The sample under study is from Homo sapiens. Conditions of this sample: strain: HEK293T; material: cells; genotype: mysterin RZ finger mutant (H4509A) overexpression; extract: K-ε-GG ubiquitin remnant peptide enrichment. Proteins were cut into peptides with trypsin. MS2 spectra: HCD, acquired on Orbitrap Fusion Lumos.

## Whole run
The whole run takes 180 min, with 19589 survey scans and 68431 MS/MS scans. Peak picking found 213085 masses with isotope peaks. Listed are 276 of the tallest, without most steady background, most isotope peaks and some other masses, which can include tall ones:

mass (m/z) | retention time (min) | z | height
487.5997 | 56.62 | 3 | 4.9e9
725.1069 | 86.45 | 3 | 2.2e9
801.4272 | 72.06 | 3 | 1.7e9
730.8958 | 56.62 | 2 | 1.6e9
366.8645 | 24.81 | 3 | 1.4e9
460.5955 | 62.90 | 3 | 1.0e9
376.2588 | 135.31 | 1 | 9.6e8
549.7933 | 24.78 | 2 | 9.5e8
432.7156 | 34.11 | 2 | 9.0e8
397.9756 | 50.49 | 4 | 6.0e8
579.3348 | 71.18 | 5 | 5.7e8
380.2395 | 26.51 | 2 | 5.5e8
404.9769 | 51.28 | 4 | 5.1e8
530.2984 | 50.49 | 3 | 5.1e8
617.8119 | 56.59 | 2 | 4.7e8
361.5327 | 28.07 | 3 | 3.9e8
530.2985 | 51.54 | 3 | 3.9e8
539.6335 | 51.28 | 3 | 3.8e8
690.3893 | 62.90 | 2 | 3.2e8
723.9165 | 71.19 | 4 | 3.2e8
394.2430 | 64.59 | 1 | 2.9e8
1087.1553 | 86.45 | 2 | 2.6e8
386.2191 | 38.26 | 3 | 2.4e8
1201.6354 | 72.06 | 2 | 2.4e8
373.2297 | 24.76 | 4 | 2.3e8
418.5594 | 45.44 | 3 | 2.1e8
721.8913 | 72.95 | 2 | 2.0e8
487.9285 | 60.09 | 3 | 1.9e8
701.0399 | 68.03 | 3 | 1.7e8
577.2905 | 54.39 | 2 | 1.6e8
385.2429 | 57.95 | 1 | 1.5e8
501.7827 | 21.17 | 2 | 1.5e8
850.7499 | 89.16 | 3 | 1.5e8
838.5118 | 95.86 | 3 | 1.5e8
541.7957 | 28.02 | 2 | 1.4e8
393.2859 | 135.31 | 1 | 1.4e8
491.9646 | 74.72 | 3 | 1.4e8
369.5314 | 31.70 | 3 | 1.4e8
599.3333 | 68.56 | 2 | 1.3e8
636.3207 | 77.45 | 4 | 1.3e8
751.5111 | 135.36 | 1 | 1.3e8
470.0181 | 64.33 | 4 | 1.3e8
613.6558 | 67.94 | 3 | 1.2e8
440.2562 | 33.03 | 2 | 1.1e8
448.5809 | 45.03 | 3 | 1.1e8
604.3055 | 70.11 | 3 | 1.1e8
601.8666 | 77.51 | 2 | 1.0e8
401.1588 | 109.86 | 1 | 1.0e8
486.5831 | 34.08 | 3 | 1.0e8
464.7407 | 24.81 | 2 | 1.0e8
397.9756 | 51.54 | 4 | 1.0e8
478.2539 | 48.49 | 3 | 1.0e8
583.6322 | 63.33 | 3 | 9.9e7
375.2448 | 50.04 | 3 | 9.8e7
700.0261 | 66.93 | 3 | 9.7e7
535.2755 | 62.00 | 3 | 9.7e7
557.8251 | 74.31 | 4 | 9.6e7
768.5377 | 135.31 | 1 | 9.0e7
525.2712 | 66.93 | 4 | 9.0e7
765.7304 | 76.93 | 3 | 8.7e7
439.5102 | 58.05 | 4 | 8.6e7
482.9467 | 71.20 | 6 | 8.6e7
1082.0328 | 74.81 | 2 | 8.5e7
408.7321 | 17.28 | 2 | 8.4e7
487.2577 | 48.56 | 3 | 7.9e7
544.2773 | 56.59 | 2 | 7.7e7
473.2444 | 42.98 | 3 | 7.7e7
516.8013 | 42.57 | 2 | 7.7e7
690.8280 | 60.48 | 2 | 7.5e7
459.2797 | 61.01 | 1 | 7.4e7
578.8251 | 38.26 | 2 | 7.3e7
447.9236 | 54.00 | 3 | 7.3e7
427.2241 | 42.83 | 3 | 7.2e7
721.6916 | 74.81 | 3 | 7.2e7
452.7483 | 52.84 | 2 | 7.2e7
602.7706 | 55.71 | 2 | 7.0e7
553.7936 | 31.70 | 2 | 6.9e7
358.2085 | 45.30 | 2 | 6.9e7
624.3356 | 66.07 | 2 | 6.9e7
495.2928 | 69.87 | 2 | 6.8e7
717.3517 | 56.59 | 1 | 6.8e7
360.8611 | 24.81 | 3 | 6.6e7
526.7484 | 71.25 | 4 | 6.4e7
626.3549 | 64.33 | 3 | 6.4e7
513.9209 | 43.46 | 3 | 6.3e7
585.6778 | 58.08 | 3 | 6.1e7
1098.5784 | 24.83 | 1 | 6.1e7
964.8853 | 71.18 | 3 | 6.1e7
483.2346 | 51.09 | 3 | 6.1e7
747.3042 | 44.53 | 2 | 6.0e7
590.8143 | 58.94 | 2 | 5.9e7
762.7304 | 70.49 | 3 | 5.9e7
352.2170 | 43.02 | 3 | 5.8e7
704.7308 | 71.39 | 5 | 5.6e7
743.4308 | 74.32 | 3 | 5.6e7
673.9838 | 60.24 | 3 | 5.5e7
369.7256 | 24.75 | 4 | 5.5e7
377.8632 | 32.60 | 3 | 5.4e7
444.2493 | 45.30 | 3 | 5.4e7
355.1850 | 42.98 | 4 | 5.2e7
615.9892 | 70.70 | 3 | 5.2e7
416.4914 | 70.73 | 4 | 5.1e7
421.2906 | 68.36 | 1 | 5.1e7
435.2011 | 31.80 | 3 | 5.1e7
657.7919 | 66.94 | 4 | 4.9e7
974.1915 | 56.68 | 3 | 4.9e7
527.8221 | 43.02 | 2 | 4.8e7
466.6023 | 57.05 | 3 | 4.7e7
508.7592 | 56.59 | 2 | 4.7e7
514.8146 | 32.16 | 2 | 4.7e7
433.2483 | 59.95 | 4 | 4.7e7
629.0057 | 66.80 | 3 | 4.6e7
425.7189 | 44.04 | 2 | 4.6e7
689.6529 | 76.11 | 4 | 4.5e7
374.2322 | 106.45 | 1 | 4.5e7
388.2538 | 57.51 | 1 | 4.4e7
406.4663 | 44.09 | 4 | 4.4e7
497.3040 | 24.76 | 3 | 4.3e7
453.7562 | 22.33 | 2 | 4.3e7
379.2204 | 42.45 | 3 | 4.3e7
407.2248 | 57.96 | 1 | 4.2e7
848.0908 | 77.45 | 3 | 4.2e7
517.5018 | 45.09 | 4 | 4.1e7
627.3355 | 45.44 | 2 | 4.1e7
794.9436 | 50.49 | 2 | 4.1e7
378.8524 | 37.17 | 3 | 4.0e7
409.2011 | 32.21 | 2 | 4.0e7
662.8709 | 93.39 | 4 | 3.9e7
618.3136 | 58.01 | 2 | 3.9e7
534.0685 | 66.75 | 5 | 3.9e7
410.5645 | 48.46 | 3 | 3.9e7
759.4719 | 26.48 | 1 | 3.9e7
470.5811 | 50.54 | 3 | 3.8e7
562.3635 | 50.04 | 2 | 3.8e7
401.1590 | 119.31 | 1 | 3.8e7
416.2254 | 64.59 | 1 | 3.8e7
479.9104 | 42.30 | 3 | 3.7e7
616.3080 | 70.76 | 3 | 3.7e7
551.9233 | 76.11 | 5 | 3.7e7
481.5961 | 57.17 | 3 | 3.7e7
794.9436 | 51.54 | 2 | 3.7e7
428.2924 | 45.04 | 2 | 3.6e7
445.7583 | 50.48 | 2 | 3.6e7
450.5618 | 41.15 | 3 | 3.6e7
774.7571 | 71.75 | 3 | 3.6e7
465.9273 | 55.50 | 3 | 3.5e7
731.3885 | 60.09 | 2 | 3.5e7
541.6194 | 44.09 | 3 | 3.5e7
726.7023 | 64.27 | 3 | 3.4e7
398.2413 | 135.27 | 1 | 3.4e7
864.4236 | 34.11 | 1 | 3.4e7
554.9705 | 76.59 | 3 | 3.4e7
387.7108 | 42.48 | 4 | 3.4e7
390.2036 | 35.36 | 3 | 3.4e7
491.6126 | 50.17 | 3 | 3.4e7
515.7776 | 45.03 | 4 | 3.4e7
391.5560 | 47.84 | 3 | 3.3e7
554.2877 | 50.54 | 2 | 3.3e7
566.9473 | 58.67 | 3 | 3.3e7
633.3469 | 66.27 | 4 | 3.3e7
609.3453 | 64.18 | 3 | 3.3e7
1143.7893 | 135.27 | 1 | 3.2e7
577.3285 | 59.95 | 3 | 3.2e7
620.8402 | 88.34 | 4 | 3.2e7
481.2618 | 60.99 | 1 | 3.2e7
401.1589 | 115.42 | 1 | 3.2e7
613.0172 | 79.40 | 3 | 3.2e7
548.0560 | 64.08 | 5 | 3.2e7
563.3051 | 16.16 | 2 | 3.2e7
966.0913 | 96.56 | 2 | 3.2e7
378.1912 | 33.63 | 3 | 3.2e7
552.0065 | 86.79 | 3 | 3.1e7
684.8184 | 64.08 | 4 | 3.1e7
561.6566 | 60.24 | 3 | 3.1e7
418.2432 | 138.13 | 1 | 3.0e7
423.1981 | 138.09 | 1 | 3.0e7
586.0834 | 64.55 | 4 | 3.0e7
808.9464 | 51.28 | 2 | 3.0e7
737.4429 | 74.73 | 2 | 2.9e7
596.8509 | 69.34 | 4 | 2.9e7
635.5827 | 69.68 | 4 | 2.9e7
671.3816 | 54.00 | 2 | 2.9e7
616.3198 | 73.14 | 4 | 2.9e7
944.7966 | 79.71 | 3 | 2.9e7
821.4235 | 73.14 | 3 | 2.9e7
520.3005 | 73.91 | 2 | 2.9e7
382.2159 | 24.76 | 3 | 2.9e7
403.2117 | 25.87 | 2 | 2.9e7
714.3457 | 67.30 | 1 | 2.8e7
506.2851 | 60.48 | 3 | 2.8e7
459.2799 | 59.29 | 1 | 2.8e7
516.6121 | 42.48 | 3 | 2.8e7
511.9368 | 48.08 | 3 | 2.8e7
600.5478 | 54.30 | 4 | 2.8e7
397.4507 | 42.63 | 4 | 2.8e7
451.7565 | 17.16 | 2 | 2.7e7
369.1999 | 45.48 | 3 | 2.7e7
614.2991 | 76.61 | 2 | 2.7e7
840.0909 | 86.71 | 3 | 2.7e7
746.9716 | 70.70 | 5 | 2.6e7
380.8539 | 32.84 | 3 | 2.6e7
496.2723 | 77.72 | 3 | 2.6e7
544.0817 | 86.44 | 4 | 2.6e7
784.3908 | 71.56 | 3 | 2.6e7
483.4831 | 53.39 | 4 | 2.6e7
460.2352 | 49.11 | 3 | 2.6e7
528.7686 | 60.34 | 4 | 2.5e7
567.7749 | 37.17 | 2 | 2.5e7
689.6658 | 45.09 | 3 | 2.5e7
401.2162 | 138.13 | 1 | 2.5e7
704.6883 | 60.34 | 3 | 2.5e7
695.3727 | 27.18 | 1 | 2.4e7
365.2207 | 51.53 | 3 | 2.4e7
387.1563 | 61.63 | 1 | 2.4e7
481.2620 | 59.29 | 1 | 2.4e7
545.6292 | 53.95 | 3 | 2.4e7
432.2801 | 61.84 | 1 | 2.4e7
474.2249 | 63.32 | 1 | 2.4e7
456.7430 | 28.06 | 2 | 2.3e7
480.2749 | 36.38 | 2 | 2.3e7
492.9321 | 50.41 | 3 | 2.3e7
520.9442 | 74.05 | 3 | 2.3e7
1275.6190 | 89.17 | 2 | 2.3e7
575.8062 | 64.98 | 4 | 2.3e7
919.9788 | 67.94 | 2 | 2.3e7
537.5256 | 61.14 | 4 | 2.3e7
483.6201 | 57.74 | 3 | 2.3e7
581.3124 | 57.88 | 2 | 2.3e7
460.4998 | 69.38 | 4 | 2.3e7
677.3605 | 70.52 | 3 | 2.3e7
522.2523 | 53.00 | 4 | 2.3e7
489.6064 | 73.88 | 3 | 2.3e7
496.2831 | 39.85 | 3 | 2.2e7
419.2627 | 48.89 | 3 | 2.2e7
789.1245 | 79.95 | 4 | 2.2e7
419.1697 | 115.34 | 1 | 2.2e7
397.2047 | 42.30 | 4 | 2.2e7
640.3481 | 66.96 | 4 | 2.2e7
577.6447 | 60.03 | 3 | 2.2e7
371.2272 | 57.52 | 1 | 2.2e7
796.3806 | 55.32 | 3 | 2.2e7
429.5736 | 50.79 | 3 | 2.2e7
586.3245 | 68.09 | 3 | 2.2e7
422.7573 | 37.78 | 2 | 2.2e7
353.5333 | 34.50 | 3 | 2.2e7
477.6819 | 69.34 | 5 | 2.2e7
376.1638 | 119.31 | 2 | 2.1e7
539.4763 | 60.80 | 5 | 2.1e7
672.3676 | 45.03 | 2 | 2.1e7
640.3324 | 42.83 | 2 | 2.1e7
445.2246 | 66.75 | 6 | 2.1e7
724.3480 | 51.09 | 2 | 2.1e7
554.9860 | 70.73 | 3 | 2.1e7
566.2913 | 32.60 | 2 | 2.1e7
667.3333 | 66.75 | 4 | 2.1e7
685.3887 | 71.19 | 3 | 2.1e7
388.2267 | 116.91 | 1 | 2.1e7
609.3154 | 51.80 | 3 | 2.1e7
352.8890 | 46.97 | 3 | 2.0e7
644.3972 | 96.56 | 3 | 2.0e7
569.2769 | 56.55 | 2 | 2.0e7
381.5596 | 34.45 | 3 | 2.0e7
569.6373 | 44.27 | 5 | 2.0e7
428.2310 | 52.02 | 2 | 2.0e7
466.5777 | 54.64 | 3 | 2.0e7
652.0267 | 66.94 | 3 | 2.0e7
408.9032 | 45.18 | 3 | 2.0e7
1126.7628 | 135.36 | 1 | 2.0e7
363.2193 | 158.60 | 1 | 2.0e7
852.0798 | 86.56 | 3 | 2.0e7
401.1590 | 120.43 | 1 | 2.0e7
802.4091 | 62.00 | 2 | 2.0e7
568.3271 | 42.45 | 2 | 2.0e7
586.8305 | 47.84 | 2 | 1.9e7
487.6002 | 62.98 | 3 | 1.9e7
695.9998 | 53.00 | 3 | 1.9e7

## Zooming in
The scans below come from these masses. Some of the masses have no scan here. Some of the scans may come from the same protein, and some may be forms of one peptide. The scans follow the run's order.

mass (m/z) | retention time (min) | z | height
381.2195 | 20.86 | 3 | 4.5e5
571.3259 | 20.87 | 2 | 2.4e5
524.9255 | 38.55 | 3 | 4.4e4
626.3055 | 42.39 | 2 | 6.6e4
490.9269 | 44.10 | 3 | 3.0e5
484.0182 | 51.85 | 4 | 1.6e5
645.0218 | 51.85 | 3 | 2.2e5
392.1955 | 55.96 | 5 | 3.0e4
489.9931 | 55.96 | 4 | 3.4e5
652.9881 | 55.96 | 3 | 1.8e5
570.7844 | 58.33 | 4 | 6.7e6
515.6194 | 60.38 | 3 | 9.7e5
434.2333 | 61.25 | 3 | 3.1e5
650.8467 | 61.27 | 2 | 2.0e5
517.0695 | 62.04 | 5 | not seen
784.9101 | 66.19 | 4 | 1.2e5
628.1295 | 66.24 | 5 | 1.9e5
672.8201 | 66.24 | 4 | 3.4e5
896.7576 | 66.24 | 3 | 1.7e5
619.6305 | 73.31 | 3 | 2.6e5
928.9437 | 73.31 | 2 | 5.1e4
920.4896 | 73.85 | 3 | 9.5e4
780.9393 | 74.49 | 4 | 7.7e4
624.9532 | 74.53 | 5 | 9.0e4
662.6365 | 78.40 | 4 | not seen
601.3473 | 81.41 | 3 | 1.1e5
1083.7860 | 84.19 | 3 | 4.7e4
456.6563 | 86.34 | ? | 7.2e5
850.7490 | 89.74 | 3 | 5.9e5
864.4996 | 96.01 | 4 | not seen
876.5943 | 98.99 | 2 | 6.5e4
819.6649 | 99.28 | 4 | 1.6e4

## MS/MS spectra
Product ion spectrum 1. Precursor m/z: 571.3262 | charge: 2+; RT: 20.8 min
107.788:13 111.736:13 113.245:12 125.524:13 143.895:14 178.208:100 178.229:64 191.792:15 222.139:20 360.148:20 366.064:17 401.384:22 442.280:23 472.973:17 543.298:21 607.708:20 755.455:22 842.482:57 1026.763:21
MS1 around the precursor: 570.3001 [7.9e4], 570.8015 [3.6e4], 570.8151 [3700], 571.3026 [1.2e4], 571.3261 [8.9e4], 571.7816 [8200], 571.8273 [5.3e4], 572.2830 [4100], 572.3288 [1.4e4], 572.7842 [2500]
Match: GK[+114.0429]SGQKPGLR
ID confidence: probable, 90%
Lower-ranked matches: none found
Source protein: Vitamin K-dependent gamma-carboxylase (GGCX, P38435)
Matched peaks: y(4) at 442.280; y(7) at 755.455; y(8) at 842.482

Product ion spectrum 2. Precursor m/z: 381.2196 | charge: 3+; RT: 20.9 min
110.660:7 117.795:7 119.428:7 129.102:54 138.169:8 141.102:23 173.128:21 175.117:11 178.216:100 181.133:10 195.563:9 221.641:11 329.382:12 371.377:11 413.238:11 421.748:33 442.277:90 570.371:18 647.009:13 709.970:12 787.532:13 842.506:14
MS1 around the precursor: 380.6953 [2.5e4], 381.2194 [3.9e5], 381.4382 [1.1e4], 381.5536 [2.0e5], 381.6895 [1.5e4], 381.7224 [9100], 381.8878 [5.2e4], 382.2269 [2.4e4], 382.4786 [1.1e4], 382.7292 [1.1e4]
Match: GK[+114.0429]SGQKPGLR
ID confidence: probable, 90%
Lower-ranked matches: none found
Source protein: Vitamin K-dependent gamma-carboxylase (GGCX, P38435)
Matched peaks: y(1) at 175.117; y(4)++ at 221.641; y(8)-NH3++ at 413.238; y(8)++ at 421.748; y(4) at 442.277; y(5) at 570.371

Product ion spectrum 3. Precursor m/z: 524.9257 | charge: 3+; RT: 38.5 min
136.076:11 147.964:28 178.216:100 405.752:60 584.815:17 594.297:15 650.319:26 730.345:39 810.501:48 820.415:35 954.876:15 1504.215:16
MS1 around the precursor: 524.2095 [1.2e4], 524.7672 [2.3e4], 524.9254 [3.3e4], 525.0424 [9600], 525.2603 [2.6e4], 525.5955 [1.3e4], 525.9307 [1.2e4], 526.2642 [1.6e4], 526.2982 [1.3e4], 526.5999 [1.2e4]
Match: IC[+57.0215]MNEDPAK[+114.0429]RPK
ID confidence: uncertain, 60%
Lower-ranked matches: IC[+57.0215]MNEDPAKRPK[+114.0429] (outside chance, 25%)
Localization is not certain.
Source protein: Scaffold protein ILK (ILK, Q13418)
Matched peaks for the first candidate: y(6)++ at 405.752; y(9)++ at 584.815; y(10)++ at 650.319; y(11)++ at 730.345; y(6) at 810.501

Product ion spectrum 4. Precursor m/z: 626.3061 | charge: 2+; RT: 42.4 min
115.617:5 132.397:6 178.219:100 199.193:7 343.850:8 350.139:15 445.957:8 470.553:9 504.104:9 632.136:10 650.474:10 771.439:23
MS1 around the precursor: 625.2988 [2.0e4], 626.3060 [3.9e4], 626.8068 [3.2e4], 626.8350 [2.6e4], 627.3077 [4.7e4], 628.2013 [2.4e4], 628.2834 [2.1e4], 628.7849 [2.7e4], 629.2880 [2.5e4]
Match: YGEMPVDK[+114.0429]AK
ID confidence: uncertain, 55%
Lower-ranked matches: YGEMPVDKAK[+114.0429] (outside chance, 5%); another sequence or form (uncertain, 40%)
Localization is not certain.
Source protein: Scaffold protein ILK (ILK, Q13418), if the peptide is right
Matched peaks for the first candidate: b(3) at 350.139; y(6) at 771.439

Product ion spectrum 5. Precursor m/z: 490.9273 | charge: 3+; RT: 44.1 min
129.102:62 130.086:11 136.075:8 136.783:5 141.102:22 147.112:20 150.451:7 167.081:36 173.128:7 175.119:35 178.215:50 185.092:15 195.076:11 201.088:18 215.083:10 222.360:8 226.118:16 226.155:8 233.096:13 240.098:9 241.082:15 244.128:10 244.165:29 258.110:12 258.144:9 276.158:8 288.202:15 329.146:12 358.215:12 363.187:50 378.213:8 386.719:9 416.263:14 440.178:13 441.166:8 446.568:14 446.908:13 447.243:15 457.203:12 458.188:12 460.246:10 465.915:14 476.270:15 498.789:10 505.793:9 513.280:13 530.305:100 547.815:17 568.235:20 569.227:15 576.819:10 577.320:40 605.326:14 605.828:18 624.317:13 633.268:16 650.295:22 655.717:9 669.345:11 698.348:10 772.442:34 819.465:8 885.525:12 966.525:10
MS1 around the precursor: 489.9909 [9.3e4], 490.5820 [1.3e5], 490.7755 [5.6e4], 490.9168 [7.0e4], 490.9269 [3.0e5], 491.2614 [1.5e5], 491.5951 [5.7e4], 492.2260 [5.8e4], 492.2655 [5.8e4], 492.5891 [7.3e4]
Match: QEAEQLK[+114.0429]NQIR
ID confidence: secure, 99%
Lower-ranked matches: none found
Source protein: Guanine nucleotide-binding protein G(I)/G(S)/G(T) subunit beta-1 (GNB1, P62873)
Matched peaks: y(1) at 175.119; b(2)-H2O at 240.098; b(2)-NH3 at 241.082; b(2) at 258.110; y(2) at 288.202; b(3) at 329.146; y(5)-NH3++ at 378.213; y(3) at 416.263; b(4)-H2O at 440.178; b(4)-NH3 at 441.166; b(4) at 458.188; y(4)-NH3 at 513.280; y(4) at 530.305; b(5)-H2O at 568.235; y(5) at 772.442; y(6) at 885.525

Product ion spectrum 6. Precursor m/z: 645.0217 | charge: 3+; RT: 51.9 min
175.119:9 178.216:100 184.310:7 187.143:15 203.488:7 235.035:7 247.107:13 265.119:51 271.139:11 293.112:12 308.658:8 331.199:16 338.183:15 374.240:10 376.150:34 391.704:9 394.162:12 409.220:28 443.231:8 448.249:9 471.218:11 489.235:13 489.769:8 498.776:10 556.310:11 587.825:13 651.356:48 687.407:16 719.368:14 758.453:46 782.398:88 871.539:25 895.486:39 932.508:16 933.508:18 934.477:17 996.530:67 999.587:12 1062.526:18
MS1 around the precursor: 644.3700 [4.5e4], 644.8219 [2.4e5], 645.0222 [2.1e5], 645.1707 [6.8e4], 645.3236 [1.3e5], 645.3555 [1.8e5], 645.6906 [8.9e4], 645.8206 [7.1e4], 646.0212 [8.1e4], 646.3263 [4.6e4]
Match: KEAINYSQQLAK[+114.0429]ANLK
ID confidence: probable, 90%
Lower-ranked matches: none found
Source protein: Centrosomal protein of 290 kDa (CEP290, O15078)
Matched peaks: y(3) at 374.240; b(5) at 556.310; y(5) at 687.407; b(6) at 719.368; y(6) at 758.453; y(7) at 871.539; b(8) at 934.477; y(8) at 999.587; b(9) at 1062.526

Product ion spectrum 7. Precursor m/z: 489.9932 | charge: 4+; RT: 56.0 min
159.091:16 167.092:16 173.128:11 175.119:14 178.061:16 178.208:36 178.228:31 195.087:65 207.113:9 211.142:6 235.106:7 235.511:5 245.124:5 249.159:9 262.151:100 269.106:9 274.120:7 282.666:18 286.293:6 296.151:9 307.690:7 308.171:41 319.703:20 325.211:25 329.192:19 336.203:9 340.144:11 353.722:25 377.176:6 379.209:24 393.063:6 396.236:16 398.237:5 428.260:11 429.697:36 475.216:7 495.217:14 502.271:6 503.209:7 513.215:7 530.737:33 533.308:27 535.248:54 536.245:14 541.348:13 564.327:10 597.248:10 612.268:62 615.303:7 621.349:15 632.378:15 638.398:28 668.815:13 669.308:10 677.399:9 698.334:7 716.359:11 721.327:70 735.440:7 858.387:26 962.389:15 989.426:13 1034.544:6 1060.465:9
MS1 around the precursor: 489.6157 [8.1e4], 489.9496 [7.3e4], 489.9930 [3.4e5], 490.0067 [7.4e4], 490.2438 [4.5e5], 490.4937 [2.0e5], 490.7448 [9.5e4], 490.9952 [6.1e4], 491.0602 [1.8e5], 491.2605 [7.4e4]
Match: GHLAK[+114.0429]IYAMHWGTDSR
ID confidence: secure, 99%
Lower-ranked matches: none found
Source protein: Guanine nucleotide-binding protein G(I)/G(S)/G(T) subunit beta-1 (GNB1, P62873) (or a close relative)
Matched peaks: imm W at 159.091; a(2) at 167.092; y(1) at 175.119; b(2) at 195.087; int. YA-CO at 207.113; int. YA at 235.106; y(2)-NH3 at 245.124; y(2) at 262.151; int. MH at 269.106; b(3) at 308.171; int. AMH at 340.144; y(3) at 377.176; b(4) at 379.209; y(7)++ at 429.697; y(8)++ at 495.217; int. YAMH at 503.209; y(9)++ at 530.737; y(5) at 535.248; int. HLAK[+114.0429] at 564.327; y(10)++ at 612.268; b(5) at 621.349; y(11)++ at 668.815; y(6) at 721.327; y(7) at 858.387; y(8) at 989.426; y(9) at 1060.465

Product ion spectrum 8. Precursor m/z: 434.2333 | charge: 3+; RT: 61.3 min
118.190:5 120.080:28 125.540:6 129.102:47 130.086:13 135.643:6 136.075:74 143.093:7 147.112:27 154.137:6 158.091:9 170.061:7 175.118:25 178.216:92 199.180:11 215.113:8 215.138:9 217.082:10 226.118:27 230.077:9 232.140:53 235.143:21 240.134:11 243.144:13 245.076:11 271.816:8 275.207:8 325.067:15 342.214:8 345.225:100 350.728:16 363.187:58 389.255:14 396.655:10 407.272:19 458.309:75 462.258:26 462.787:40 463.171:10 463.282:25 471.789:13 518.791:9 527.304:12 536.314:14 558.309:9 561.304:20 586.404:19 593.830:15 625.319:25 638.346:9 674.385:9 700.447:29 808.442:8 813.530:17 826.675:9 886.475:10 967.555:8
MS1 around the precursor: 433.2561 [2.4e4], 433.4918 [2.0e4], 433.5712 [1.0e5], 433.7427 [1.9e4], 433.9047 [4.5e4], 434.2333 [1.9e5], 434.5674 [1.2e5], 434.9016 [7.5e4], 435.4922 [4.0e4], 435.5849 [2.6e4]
Match: NDEELNKLLGR
ID confidence: secure, 99%
Lower-ranked matches: none found
Source protein: Histone H2A type 1-B/E (H2AC4, P04908) (or a close relative)
Matched peaks: y(1)-NH3 at 158.091; y(1) at 175.118; y(2)-NH3 at 215.113; int. DE-CO at 217.082; b(2) at 230.077; y(2) at 232.140; int. NK at 243.144; int. DE at 245.076; y(6)-NH3++ at 342.214; y(3) at 345.225; y(6)++ at 350.728; y(7)++ at 407.272; y(4) at 458.309; y(8)-H2O++ at 462.787; y(8)-NH3++ at 463.282; y(8)++ at 471.789; y(9)-H2O++ at 527.304; y(9)++ at 536.314; y(5) at 586.404; y(10)++ at 593.830; y(6) at 700.447; y(7) at 813.530
Apparently also in the isolation window: KFLDGIYVSEK/3 at m/z 433.57, with y(1) at 147.112; y(3) at 363.187; b(3) at 389.255; y(4) at 462.258; b(5) at 561.304; y(5) at 625.319; b(6) at 674.385

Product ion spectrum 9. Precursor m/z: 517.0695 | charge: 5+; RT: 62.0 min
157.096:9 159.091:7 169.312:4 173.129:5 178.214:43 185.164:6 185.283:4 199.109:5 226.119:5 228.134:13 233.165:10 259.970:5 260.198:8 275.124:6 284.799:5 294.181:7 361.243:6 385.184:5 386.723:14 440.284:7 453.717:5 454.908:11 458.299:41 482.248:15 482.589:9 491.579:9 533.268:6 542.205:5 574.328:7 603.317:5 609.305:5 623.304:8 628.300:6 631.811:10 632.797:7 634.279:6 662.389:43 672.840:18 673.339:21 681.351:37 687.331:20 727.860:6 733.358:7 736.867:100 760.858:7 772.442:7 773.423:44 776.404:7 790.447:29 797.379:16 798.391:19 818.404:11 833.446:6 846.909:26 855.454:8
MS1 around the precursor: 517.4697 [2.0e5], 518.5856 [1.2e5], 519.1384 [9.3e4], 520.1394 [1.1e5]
Match: VGAVDADKHHSLGGQYGVQGFPTIK
ID confidence: secure, 99%
Lower-ranked matches: none found
Source protein: Protein disulfide-isomerase A6 (PDIA6, Q15084)
Matched peaks: b(2) at 157.096; int. PT at 199.109; b(3) at 228.134; y(2) at 260.198; int. HH at 275.124; y(5)-H2O++ at 294.181; y(3) at 361.243; y(7)-H2O++ at 386.723; y(4)-H2O at 440.284; y(4) at 458.299; b(15)+++ at 491.579; y(17)+++ at 609.305; b(7) at 628.300; y(6) at 662.389; b(14)++ at 672.840; b(14)++ isotope at 673.339; b(15)-H2O++ at 727.860; b(15)++ at 736.867; y(7)-H2O at 772.442; y(7)-NH3 at 773.423; y(15)++ at 776.404; y(7) at 790.447; b(16)++ at 818.404; b(17)++ at 846.909

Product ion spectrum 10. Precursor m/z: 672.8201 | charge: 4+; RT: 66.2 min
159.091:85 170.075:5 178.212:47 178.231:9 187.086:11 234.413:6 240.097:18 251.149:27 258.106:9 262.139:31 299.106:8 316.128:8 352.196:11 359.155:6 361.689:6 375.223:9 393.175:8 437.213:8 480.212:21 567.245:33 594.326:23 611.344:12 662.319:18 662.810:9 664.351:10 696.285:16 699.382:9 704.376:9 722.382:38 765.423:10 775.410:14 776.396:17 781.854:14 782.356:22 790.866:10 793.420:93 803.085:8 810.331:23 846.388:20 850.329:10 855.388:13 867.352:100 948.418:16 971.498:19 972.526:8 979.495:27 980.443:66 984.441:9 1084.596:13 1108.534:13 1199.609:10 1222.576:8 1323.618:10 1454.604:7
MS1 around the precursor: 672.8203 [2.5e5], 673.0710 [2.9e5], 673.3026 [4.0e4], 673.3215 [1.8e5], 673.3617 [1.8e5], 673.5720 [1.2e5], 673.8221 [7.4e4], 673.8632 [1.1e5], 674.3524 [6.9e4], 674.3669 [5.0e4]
Match: LHTIEQAWEQETK[+114.0429]LGNESSMDK
ID confidence: secure, 99%
Lower-ranked matches: none found
Source protein: Centrosomal protein of 290 kDa (CEP290, O15078)
Matched peaks: imm W at 159.091; int. EQ-H2O at 240.097; b(2) at 251.149; int. EQ at 258.106; y(2) at 262.139; int. WE at 316.128; b(3) at 352.196; int. QET at 359.155; b(6)++ at 361.689; y(3) at 393.175; y(4) at 480.212; y(5) at 567.245; b(5) at 594.326; y(11)++ at 662.319; y(6) at 696.285; b(6)-H2O at 704.376; b(6) at 722.382; a(7) at 765.423; b(7)-H2O at 775.410; b(7)-NH3 at 776.396; y(13)-H2O++ at 781.854; y(13)-NH3++ at 782.356; y(13)++ at 790.866; b(7) at 793.420; y(7) at 810.331; b(13)-NH3++ at 846.388; y(8)-NH3 at 850.329; y(14)++ at 855.388; y(8) at 867.352; y(15)++ at 948.418; b(8) at 979.495; y(9) at 980.443; b(9) at 1108.534; y(10) at 1222.576; y(11) at 1323.618

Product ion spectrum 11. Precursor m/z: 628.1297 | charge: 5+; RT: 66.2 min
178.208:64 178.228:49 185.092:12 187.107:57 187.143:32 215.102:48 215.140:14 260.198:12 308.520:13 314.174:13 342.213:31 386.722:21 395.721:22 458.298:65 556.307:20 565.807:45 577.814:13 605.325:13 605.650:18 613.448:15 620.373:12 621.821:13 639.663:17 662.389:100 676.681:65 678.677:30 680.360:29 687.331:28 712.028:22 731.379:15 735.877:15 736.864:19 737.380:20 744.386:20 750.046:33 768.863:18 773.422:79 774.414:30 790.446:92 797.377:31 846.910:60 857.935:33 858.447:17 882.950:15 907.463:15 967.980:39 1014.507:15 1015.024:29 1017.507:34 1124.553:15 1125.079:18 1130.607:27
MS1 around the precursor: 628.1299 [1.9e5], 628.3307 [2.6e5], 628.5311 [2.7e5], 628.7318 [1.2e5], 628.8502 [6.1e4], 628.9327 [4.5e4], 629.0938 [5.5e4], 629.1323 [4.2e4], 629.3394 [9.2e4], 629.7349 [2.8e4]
Compared with scan 9, the neutral mass is about 555.30 Da heavier. Shared peaks include that scan's y(2), y(4), y(6) and y(7). Shifted by that mass, divided by the ion's charge: that scan's b(15)++ to 1014.507 (b(19)++ here), b(15)+++ to 676.681 (b(19)+++ here), b(17)++ to 1124.553 (b(21)++ here).
Match: DVVK[+114.0429]VGAVDADKHHSLGGQYGVQGFPTIK
ID confidence: probable, 90%
Lower-ranked matches: none found
Source protein: Protein disulfide-isomerase A6 (PDIA6, Q15084)
Matched peaks: a(2) at 187.107; int. TI-CO at 187.143; b(2) at 215.102; int. TI at 215.140; y(2) at 260.198; b(3) at 314.174; int. VK[+114.0429] at 342.213; y(7)-H2O++ at 386.722; y(7)++ at 395.721; y(4) at 458.298; b(4) at 556.307; y(6) at 662.389; b(19)+++ at 676.681; b(21)+++ at 750.046; y(7)-NH3 at 773.422; y(7) at 790.446; b(19)++ at 1014.507; b(21)++ at 1124.553

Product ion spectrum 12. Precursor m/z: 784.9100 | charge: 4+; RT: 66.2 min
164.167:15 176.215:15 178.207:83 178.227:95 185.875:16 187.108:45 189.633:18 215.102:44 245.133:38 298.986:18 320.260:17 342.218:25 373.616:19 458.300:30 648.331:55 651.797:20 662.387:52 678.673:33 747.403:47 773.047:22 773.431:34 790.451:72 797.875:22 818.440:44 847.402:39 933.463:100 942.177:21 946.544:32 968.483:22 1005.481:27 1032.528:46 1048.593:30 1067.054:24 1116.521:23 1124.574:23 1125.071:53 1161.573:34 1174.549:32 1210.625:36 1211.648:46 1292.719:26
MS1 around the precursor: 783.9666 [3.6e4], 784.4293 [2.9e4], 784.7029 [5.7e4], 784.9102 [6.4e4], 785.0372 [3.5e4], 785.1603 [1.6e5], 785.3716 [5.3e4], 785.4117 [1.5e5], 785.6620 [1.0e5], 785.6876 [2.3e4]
Match: DVVK[+114.0429]VGAVDADKHHSLGGQYGVQGFPTIK
ID confidence: outside chance, 30%
Lower-ranked matches: DVVKVGAVDADK[+114.0429]HHSLGGQYGVQGFPTIK (outside chance, 30%); another sequence or form (uncertain, 40%)
Localization is not certain.
Source protein: Protein disulfide-isomerase A6 (PDIA6, Q15084), if the peptide is right
Matched peaks for the first candidate: a(2) at 187.108; b(2) at 215.102; y(4) at 458.300; y(6) at 662.387; y(7)-NH3 at 773.431; y(7) at 790.451; y(9) at 946.544; b(21)++ at 1124.574; b(21)++ isotope at 1125.071

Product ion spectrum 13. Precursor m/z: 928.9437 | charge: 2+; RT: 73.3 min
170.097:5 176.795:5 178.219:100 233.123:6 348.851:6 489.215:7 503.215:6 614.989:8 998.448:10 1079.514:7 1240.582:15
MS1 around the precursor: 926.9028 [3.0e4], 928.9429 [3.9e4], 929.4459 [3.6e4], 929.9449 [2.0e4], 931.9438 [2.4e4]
Match: ISMADVK[+114.0429]FSFQC[+57.0215]PGR
ID confidence: uncertain, 60%
Lower-ranked matches: another sequence or form (uncertain, 40%)
Source protein: Scaffold protein ILK (ILK, Q13418), if the peptide is right
Matched peaks: y(4) at 489.215; y(8) at 998.448; b(10) at 1240.582

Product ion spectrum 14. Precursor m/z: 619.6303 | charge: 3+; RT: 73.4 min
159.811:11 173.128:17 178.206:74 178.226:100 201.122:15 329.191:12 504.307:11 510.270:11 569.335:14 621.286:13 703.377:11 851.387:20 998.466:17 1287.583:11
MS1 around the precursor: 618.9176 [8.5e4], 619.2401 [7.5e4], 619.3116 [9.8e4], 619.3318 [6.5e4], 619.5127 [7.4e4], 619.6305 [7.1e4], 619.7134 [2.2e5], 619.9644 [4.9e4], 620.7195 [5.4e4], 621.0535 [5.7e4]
Match: ISMADVK[+114.0429]FSFQC[+57.0215]PGR
ID confidence: probable, 90%
Lower-ranked matches: none found
Source protein: Scaffold protein ILK (ILK, Q13418)
Matched peaks: a(2) at 173.128; b(2) at 201.122; y(3) at 329.191; y(7) at 851.387; y(8) at 998.466

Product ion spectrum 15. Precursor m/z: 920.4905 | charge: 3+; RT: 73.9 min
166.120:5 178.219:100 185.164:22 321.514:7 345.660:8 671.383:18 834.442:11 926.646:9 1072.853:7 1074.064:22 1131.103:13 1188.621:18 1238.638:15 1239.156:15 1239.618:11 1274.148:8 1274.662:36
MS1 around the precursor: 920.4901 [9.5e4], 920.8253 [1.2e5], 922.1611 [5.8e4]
Match: VIATDINESK[+114.0429]LQELEKYPGIQTR
ID confidence: uncertain, 45%
Lower-ranked matches: VIATDINESKLQELEK[+114.0429]YPGIQTR (outside chance, 15%); another sequence or form (uncertain, 40%)
Localization is not certain.
Source protein: Dehydrogenase/reductase SDR family member 6 (BDH2, Q9BUT1), if the peptide is right
Matched peaks for the first candidate: a(2) at 185.164; y(6) at 671.383; y(7) at 834.442; y(17)++ at 1074.064; y(20)++ at 1238.638; y(21)++ at 1274.148

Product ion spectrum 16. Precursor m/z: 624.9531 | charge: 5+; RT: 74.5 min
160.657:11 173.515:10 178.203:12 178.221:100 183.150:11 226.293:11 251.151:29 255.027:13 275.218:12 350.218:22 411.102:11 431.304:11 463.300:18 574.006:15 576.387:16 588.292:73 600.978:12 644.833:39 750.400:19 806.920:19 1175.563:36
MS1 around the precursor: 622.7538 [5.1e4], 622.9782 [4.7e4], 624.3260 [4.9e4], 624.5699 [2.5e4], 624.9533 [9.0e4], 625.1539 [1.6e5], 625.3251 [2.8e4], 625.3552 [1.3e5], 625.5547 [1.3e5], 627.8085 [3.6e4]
Match: IHVILAQK[+114.0429]LQHINPLLPAC[+57.0215]LNKEESK
ID confidence: probable, 90%
Lower-ranked matches: none found
Source protein: Mini-chromosome maintenance complex-binding protein (MCMBP, Q9BTE3)
Matched peaks: b(2) at 251.151; b(3) at 350.218; b(4) at 463.300; b(14)+++ at 574.006; b(5) at 576.387; y(10)++ at 588.292; y(11)++ at 644.833; y(14)++ at 806.920; y(10) at 1175.563

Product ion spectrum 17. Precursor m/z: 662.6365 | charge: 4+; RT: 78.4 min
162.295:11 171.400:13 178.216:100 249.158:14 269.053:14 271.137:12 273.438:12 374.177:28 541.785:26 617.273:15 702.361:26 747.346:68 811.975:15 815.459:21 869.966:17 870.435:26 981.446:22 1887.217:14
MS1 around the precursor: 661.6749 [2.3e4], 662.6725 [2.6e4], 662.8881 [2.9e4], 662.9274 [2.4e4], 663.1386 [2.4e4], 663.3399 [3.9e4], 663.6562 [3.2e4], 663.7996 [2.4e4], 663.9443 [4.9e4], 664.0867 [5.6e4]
Match: IHVILAQK[+114.0429]LQHINPLLPAC[+57.0215]LNK
ID confidence: uncertain, 60%
Lower-ranked matches: another sequence or form (uncertain, 40%)
Source protein: Mini-chromosome maintenance complex-binding protein (MCMBP, Q9BTE3), if the peptide is right
Matched peaks: y(6) at 702.361; b(13)++ at 811.975; y(7) at 815.459

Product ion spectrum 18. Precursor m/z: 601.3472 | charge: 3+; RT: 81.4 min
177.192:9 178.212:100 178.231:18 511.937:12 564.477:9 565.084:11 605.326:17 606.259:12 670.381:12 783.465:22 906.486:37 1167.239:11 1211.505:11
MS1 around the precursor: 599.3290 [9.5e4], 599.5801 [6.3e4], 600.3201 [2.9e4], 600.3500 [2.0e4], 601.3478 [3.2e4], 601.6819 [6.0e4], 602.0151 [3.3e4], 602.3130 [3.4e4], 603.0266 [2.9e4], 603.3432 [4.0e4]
Match: LKGLEELISTLK[+114.0429]DTK
ID confidence: probable, 85%
Lower-ranked matches: another sequence or form (outside chance, 15%)
Source protein: Centrosomal protein of 290 kDa (CEP290, O15078)
Matched peaks: y(4) at 605.326; b(6) at 670.381; b(7) at 783.465; y(7) at 906.486

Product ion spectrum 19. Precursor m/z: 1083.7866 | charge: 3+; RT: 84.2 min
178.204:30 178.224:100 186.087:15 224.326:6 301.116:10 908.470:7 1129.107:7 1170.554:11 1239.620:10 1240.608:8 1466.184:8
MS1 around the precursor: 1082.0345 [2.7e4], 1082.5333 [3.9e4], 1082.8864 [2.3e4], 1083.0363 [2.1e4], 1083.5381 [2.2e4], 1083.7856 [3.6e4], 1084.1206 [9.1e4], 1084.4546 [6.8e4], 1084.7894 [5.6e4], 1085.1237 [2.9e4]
Match: NADMSEDMQQDAVDC[+57.0215]ATQAMEK[+114.0429]YNIEK
ID confidence: uncertain, 60%
Lower-ranked matches: another sequence or form (uncertain, 40%)
Source protein: Dynein light chain 2, cytoplasmic (DYNLL2, Q96FJ2), if the peptide is right
Matched peaks: b(2) at 186.087; b(3) at 301.116; y(6) at 908.470; y(9) at 1239.620

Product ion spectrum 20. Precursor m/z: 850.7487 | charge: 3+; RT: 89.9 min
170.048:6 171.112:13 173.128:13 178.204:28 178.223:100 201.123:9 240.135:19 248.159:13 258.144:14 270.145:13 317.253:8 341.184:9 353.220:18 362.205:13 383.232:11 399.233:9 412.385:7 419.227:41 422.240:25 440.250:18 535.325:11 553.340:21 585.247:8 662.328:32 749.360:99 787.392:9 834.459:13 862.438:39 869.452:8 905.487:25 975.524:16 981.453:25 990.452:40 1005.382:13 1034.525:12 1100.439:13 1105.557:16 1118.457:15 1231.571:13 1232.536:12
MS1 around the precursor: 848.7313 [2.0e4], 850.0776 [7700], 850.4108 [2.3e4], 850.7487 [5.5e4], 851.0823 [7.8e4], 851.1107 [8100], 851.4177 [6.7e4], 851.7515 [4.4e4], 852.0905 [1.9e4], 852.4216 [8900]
Match: no confident match

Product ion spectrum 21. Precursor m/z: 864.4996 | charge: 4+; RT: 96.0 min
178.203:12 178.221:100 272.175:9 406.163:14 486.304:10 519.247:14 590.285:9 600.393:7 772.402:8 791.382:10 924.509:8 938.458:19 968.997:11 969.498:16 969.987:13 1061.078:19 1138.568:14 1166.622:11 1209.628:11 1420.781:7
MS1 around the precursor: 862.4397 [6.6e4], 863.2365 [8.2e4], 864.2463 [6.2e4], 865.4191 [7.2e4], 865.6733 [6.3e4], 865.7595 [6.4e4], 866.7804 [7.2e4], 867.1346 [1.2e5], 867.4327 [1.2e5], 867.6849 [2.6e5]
Match: NDEELNKLLGRVTIAQGGVLPNIQAVLLPK[+114.0429]K
ID confidence: uncertain, 45%
Lower-ranked matches: NDEELNKLLGRVTIAQGGVLPNIQAVLLPKK[+114.0429] (outside chance, 10%); another sequence or form (uncertain, 45%)
Localization is not certain.
Source protein: Histone H2A type 1-B/E (H2AC4, P04908) (or a close relative), if the peptide is right
Matched peaks for the first candidate: y(3) at 486.304; b(8)-H2O at 938.458; b(20)++ at 1061.078; b(22)++ at 1166.622

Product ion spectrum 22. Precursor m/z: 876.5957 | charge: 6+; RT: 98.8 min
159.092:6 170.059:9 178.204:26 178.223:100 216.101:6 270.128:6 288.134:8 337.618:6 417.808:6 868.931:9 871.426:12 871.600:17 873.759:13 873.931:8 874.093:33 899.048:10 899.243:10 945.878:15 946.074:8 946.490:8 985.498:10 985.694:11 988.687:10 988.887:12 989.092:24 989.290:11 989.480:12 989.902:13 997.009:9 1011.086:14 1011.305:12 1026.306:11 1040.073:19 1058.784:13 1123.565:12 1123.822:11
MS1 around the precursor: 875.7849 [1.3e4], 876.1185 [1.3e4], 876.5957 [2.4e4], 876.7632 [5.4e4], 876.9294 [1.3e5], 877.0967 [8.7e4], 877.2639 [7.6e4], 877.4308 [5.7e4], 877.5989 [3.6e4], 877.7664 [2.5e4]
Match: unknown

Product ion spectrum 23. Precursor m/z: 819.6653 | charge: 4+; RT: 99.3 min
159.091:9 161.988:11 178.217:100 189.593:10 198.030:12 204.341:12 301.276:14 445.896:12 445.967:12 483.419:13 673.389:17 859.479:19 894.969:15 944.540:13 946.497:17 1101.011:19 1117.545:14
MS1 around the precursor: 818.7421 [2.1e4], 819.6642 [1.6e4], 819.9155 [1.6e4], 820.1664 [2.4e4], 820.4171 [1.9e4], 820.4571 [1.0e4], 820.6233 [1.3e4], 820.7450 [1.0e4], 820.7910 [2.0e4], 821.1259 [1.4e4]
Match: LGAK[+114.0429]EDFLEIQNHPFFESLSWADLVQK
ID confidence: uncertain, 60%
Lower-ranked matches: another sequence or form (uncertain, 40%)
Source protein: Serine/threonine-protein kinase Sgk3 (SGK3, Q96BR1), if the peptide is right
Matched peaks: imm W at 159.091; y(6) at 673.389; y(7) at 859.479; y(8) at 946.497; b(9) at 1117.545

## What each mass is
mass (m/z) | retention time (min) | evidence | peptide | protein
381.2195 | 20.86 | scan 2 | GK[+114.0429]SGQKPGLR | GGCX
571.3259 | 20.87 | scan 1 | GK[+114.0429]SGQKPGLR | GGCX
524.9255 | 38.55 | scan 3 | IC[+57.0215]MNEDPAK[+114.0429]RPK (site uncertain) | ILK
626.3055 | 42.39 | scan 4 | YGEMPVDK[+114.0429]AK (uncertain) | ILK, if the peptide is right
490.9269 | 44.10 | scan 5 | QEAEQLK[+114.0429]NQIR | GNB1
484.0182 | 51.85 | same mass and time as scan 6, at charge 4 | KEAINYSQQLAK[+114.0429]ANLK | CEP290
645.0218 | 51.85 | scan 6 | KEAINYSQQLAK[+114.0429]ANLK | CEP290
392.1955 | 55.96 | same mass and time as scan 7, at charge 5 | GHLAK[+114.0429]IYAMHWGTDSR | GNB1 (or a close relative)
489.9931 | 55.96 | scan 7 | GHLAK[+114.0429]IYAMHWGTDSR | GNB1 (or a close relative)
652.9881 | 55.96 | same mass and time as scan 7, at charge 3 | GHLAK[+114.0429]IYAMHWGTDSR | GNB1 (or a close relative)
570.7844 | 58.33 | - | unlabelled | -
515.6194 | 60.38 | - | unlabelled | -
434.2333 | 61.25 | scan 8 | NDEELNKLLGR | H2AC4 (or a close relative)
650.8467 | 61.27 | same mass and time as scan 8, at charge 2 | NDEELNKLLGR | H2AC4 (or a close relative)
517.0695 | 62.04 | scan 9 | VGAVDADKHHSLGGQYGVQGFPTIK | PDIA6
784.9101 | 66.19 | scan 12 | DVVK[+114.0429]VGAVDADKHHSLGGQYGVQGFPTIK (only a guess) | PDIA6, if the peptide is right
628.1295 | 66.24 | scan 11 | DVVK[+114.0429]VGAVDADKHHSLGGQYGVQGFPTIK | PDIA6
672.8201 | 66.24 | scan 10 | LHTIEQAWEQETK[+114.0429]LGNESSMDK | CEP290
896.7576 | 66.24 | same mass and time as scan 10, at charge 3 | LHTIEQAWEQETK[+114.0429]LGNESSMDK | CEP290
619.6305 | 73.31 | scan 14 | ISMADVK[+114.0429]FSFQC[+57.0215]PGR | ILK
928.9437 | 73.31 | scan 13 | ISMADVK[+114.0429]FSFQC[+57.0215]PGR (uncertain) | ILK, if the peptide is right
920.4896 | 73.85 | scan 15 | VIATDINESK[+114.0429]LQELEKYPGIQTR (only a guess) | BDH2, if the peptide is right
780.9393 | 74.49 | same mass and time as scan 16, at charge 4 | IHVILAQK[+114.0429]LQHINPLLPAC[+57.0215]LNKEESK | MCMBP
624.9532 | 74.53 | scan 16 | IHVILAQK[+114.0429]LQHINPLLPAC[+57.0215]LNKEESK | MCMBP
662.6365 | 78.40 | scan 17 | IHVILAQK[+114.0429]LQHINPLLPAC[+57.0215]LNK (uncertain) | MCMBP, if the peptide is right
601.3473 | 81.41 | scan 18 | LKGLEELISTLK[+114.0429]DTK | CEP290
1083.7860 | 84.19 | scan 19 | NADMSEDMQQDAVDC[+57.0215]ATQAMEK[+114.0429]YNIEK (uncertain) | DYNLL2, if the peptide is right
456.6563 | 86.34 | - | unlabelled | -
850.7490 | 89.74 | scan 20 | unlabelled | -
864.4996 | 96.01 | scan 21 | NDEELNKLLGRVTIAQGGVLPNIQAVLLPK[+114.0429]K (only a guess) | H2AC4 (or a close relative), if the peptide is right
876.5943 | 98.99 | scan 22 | unlabelled | -
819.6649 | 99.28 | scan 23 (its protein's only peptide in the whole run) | LGAK[+114.0429]EDFLEIQNHPFFESLSWADLVQK (uncertain) | SGK3, if the peptide is right (rests on one peptide)

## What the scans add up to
- Scans 3 and 14: 2 peptides of Scaffold protein ILK (ILK, Q13418). These scans cover residues 335-349 and 427-438 of its 452 residues. Scans 4 and 13 may belong here too.
- Scans 5 and 7: 2 peptides of Guanine nucleotide-binding protein G(I)/G(S)/G(T) subunit beta-1 (GNB1, P62873). These scans cover residues 9-19 and 53-68 of its 340 residues. 1 of the peptides could also come from a close relative.
- Scans 6, 10 and 18: 3 peptides of Centrosomal protein of 290 kDa (CEP290, O15078). These scans cover residues 724-739, 1021-1042 and 1325-1339 of its 2479 residues.
- Scans 9 and 11: 2 peptides of Protein disulfide-isomerase A6 (PDIA6, Q15084). These scans cover residues 74-102 of its 440 residues. Scan 12 may belong here too.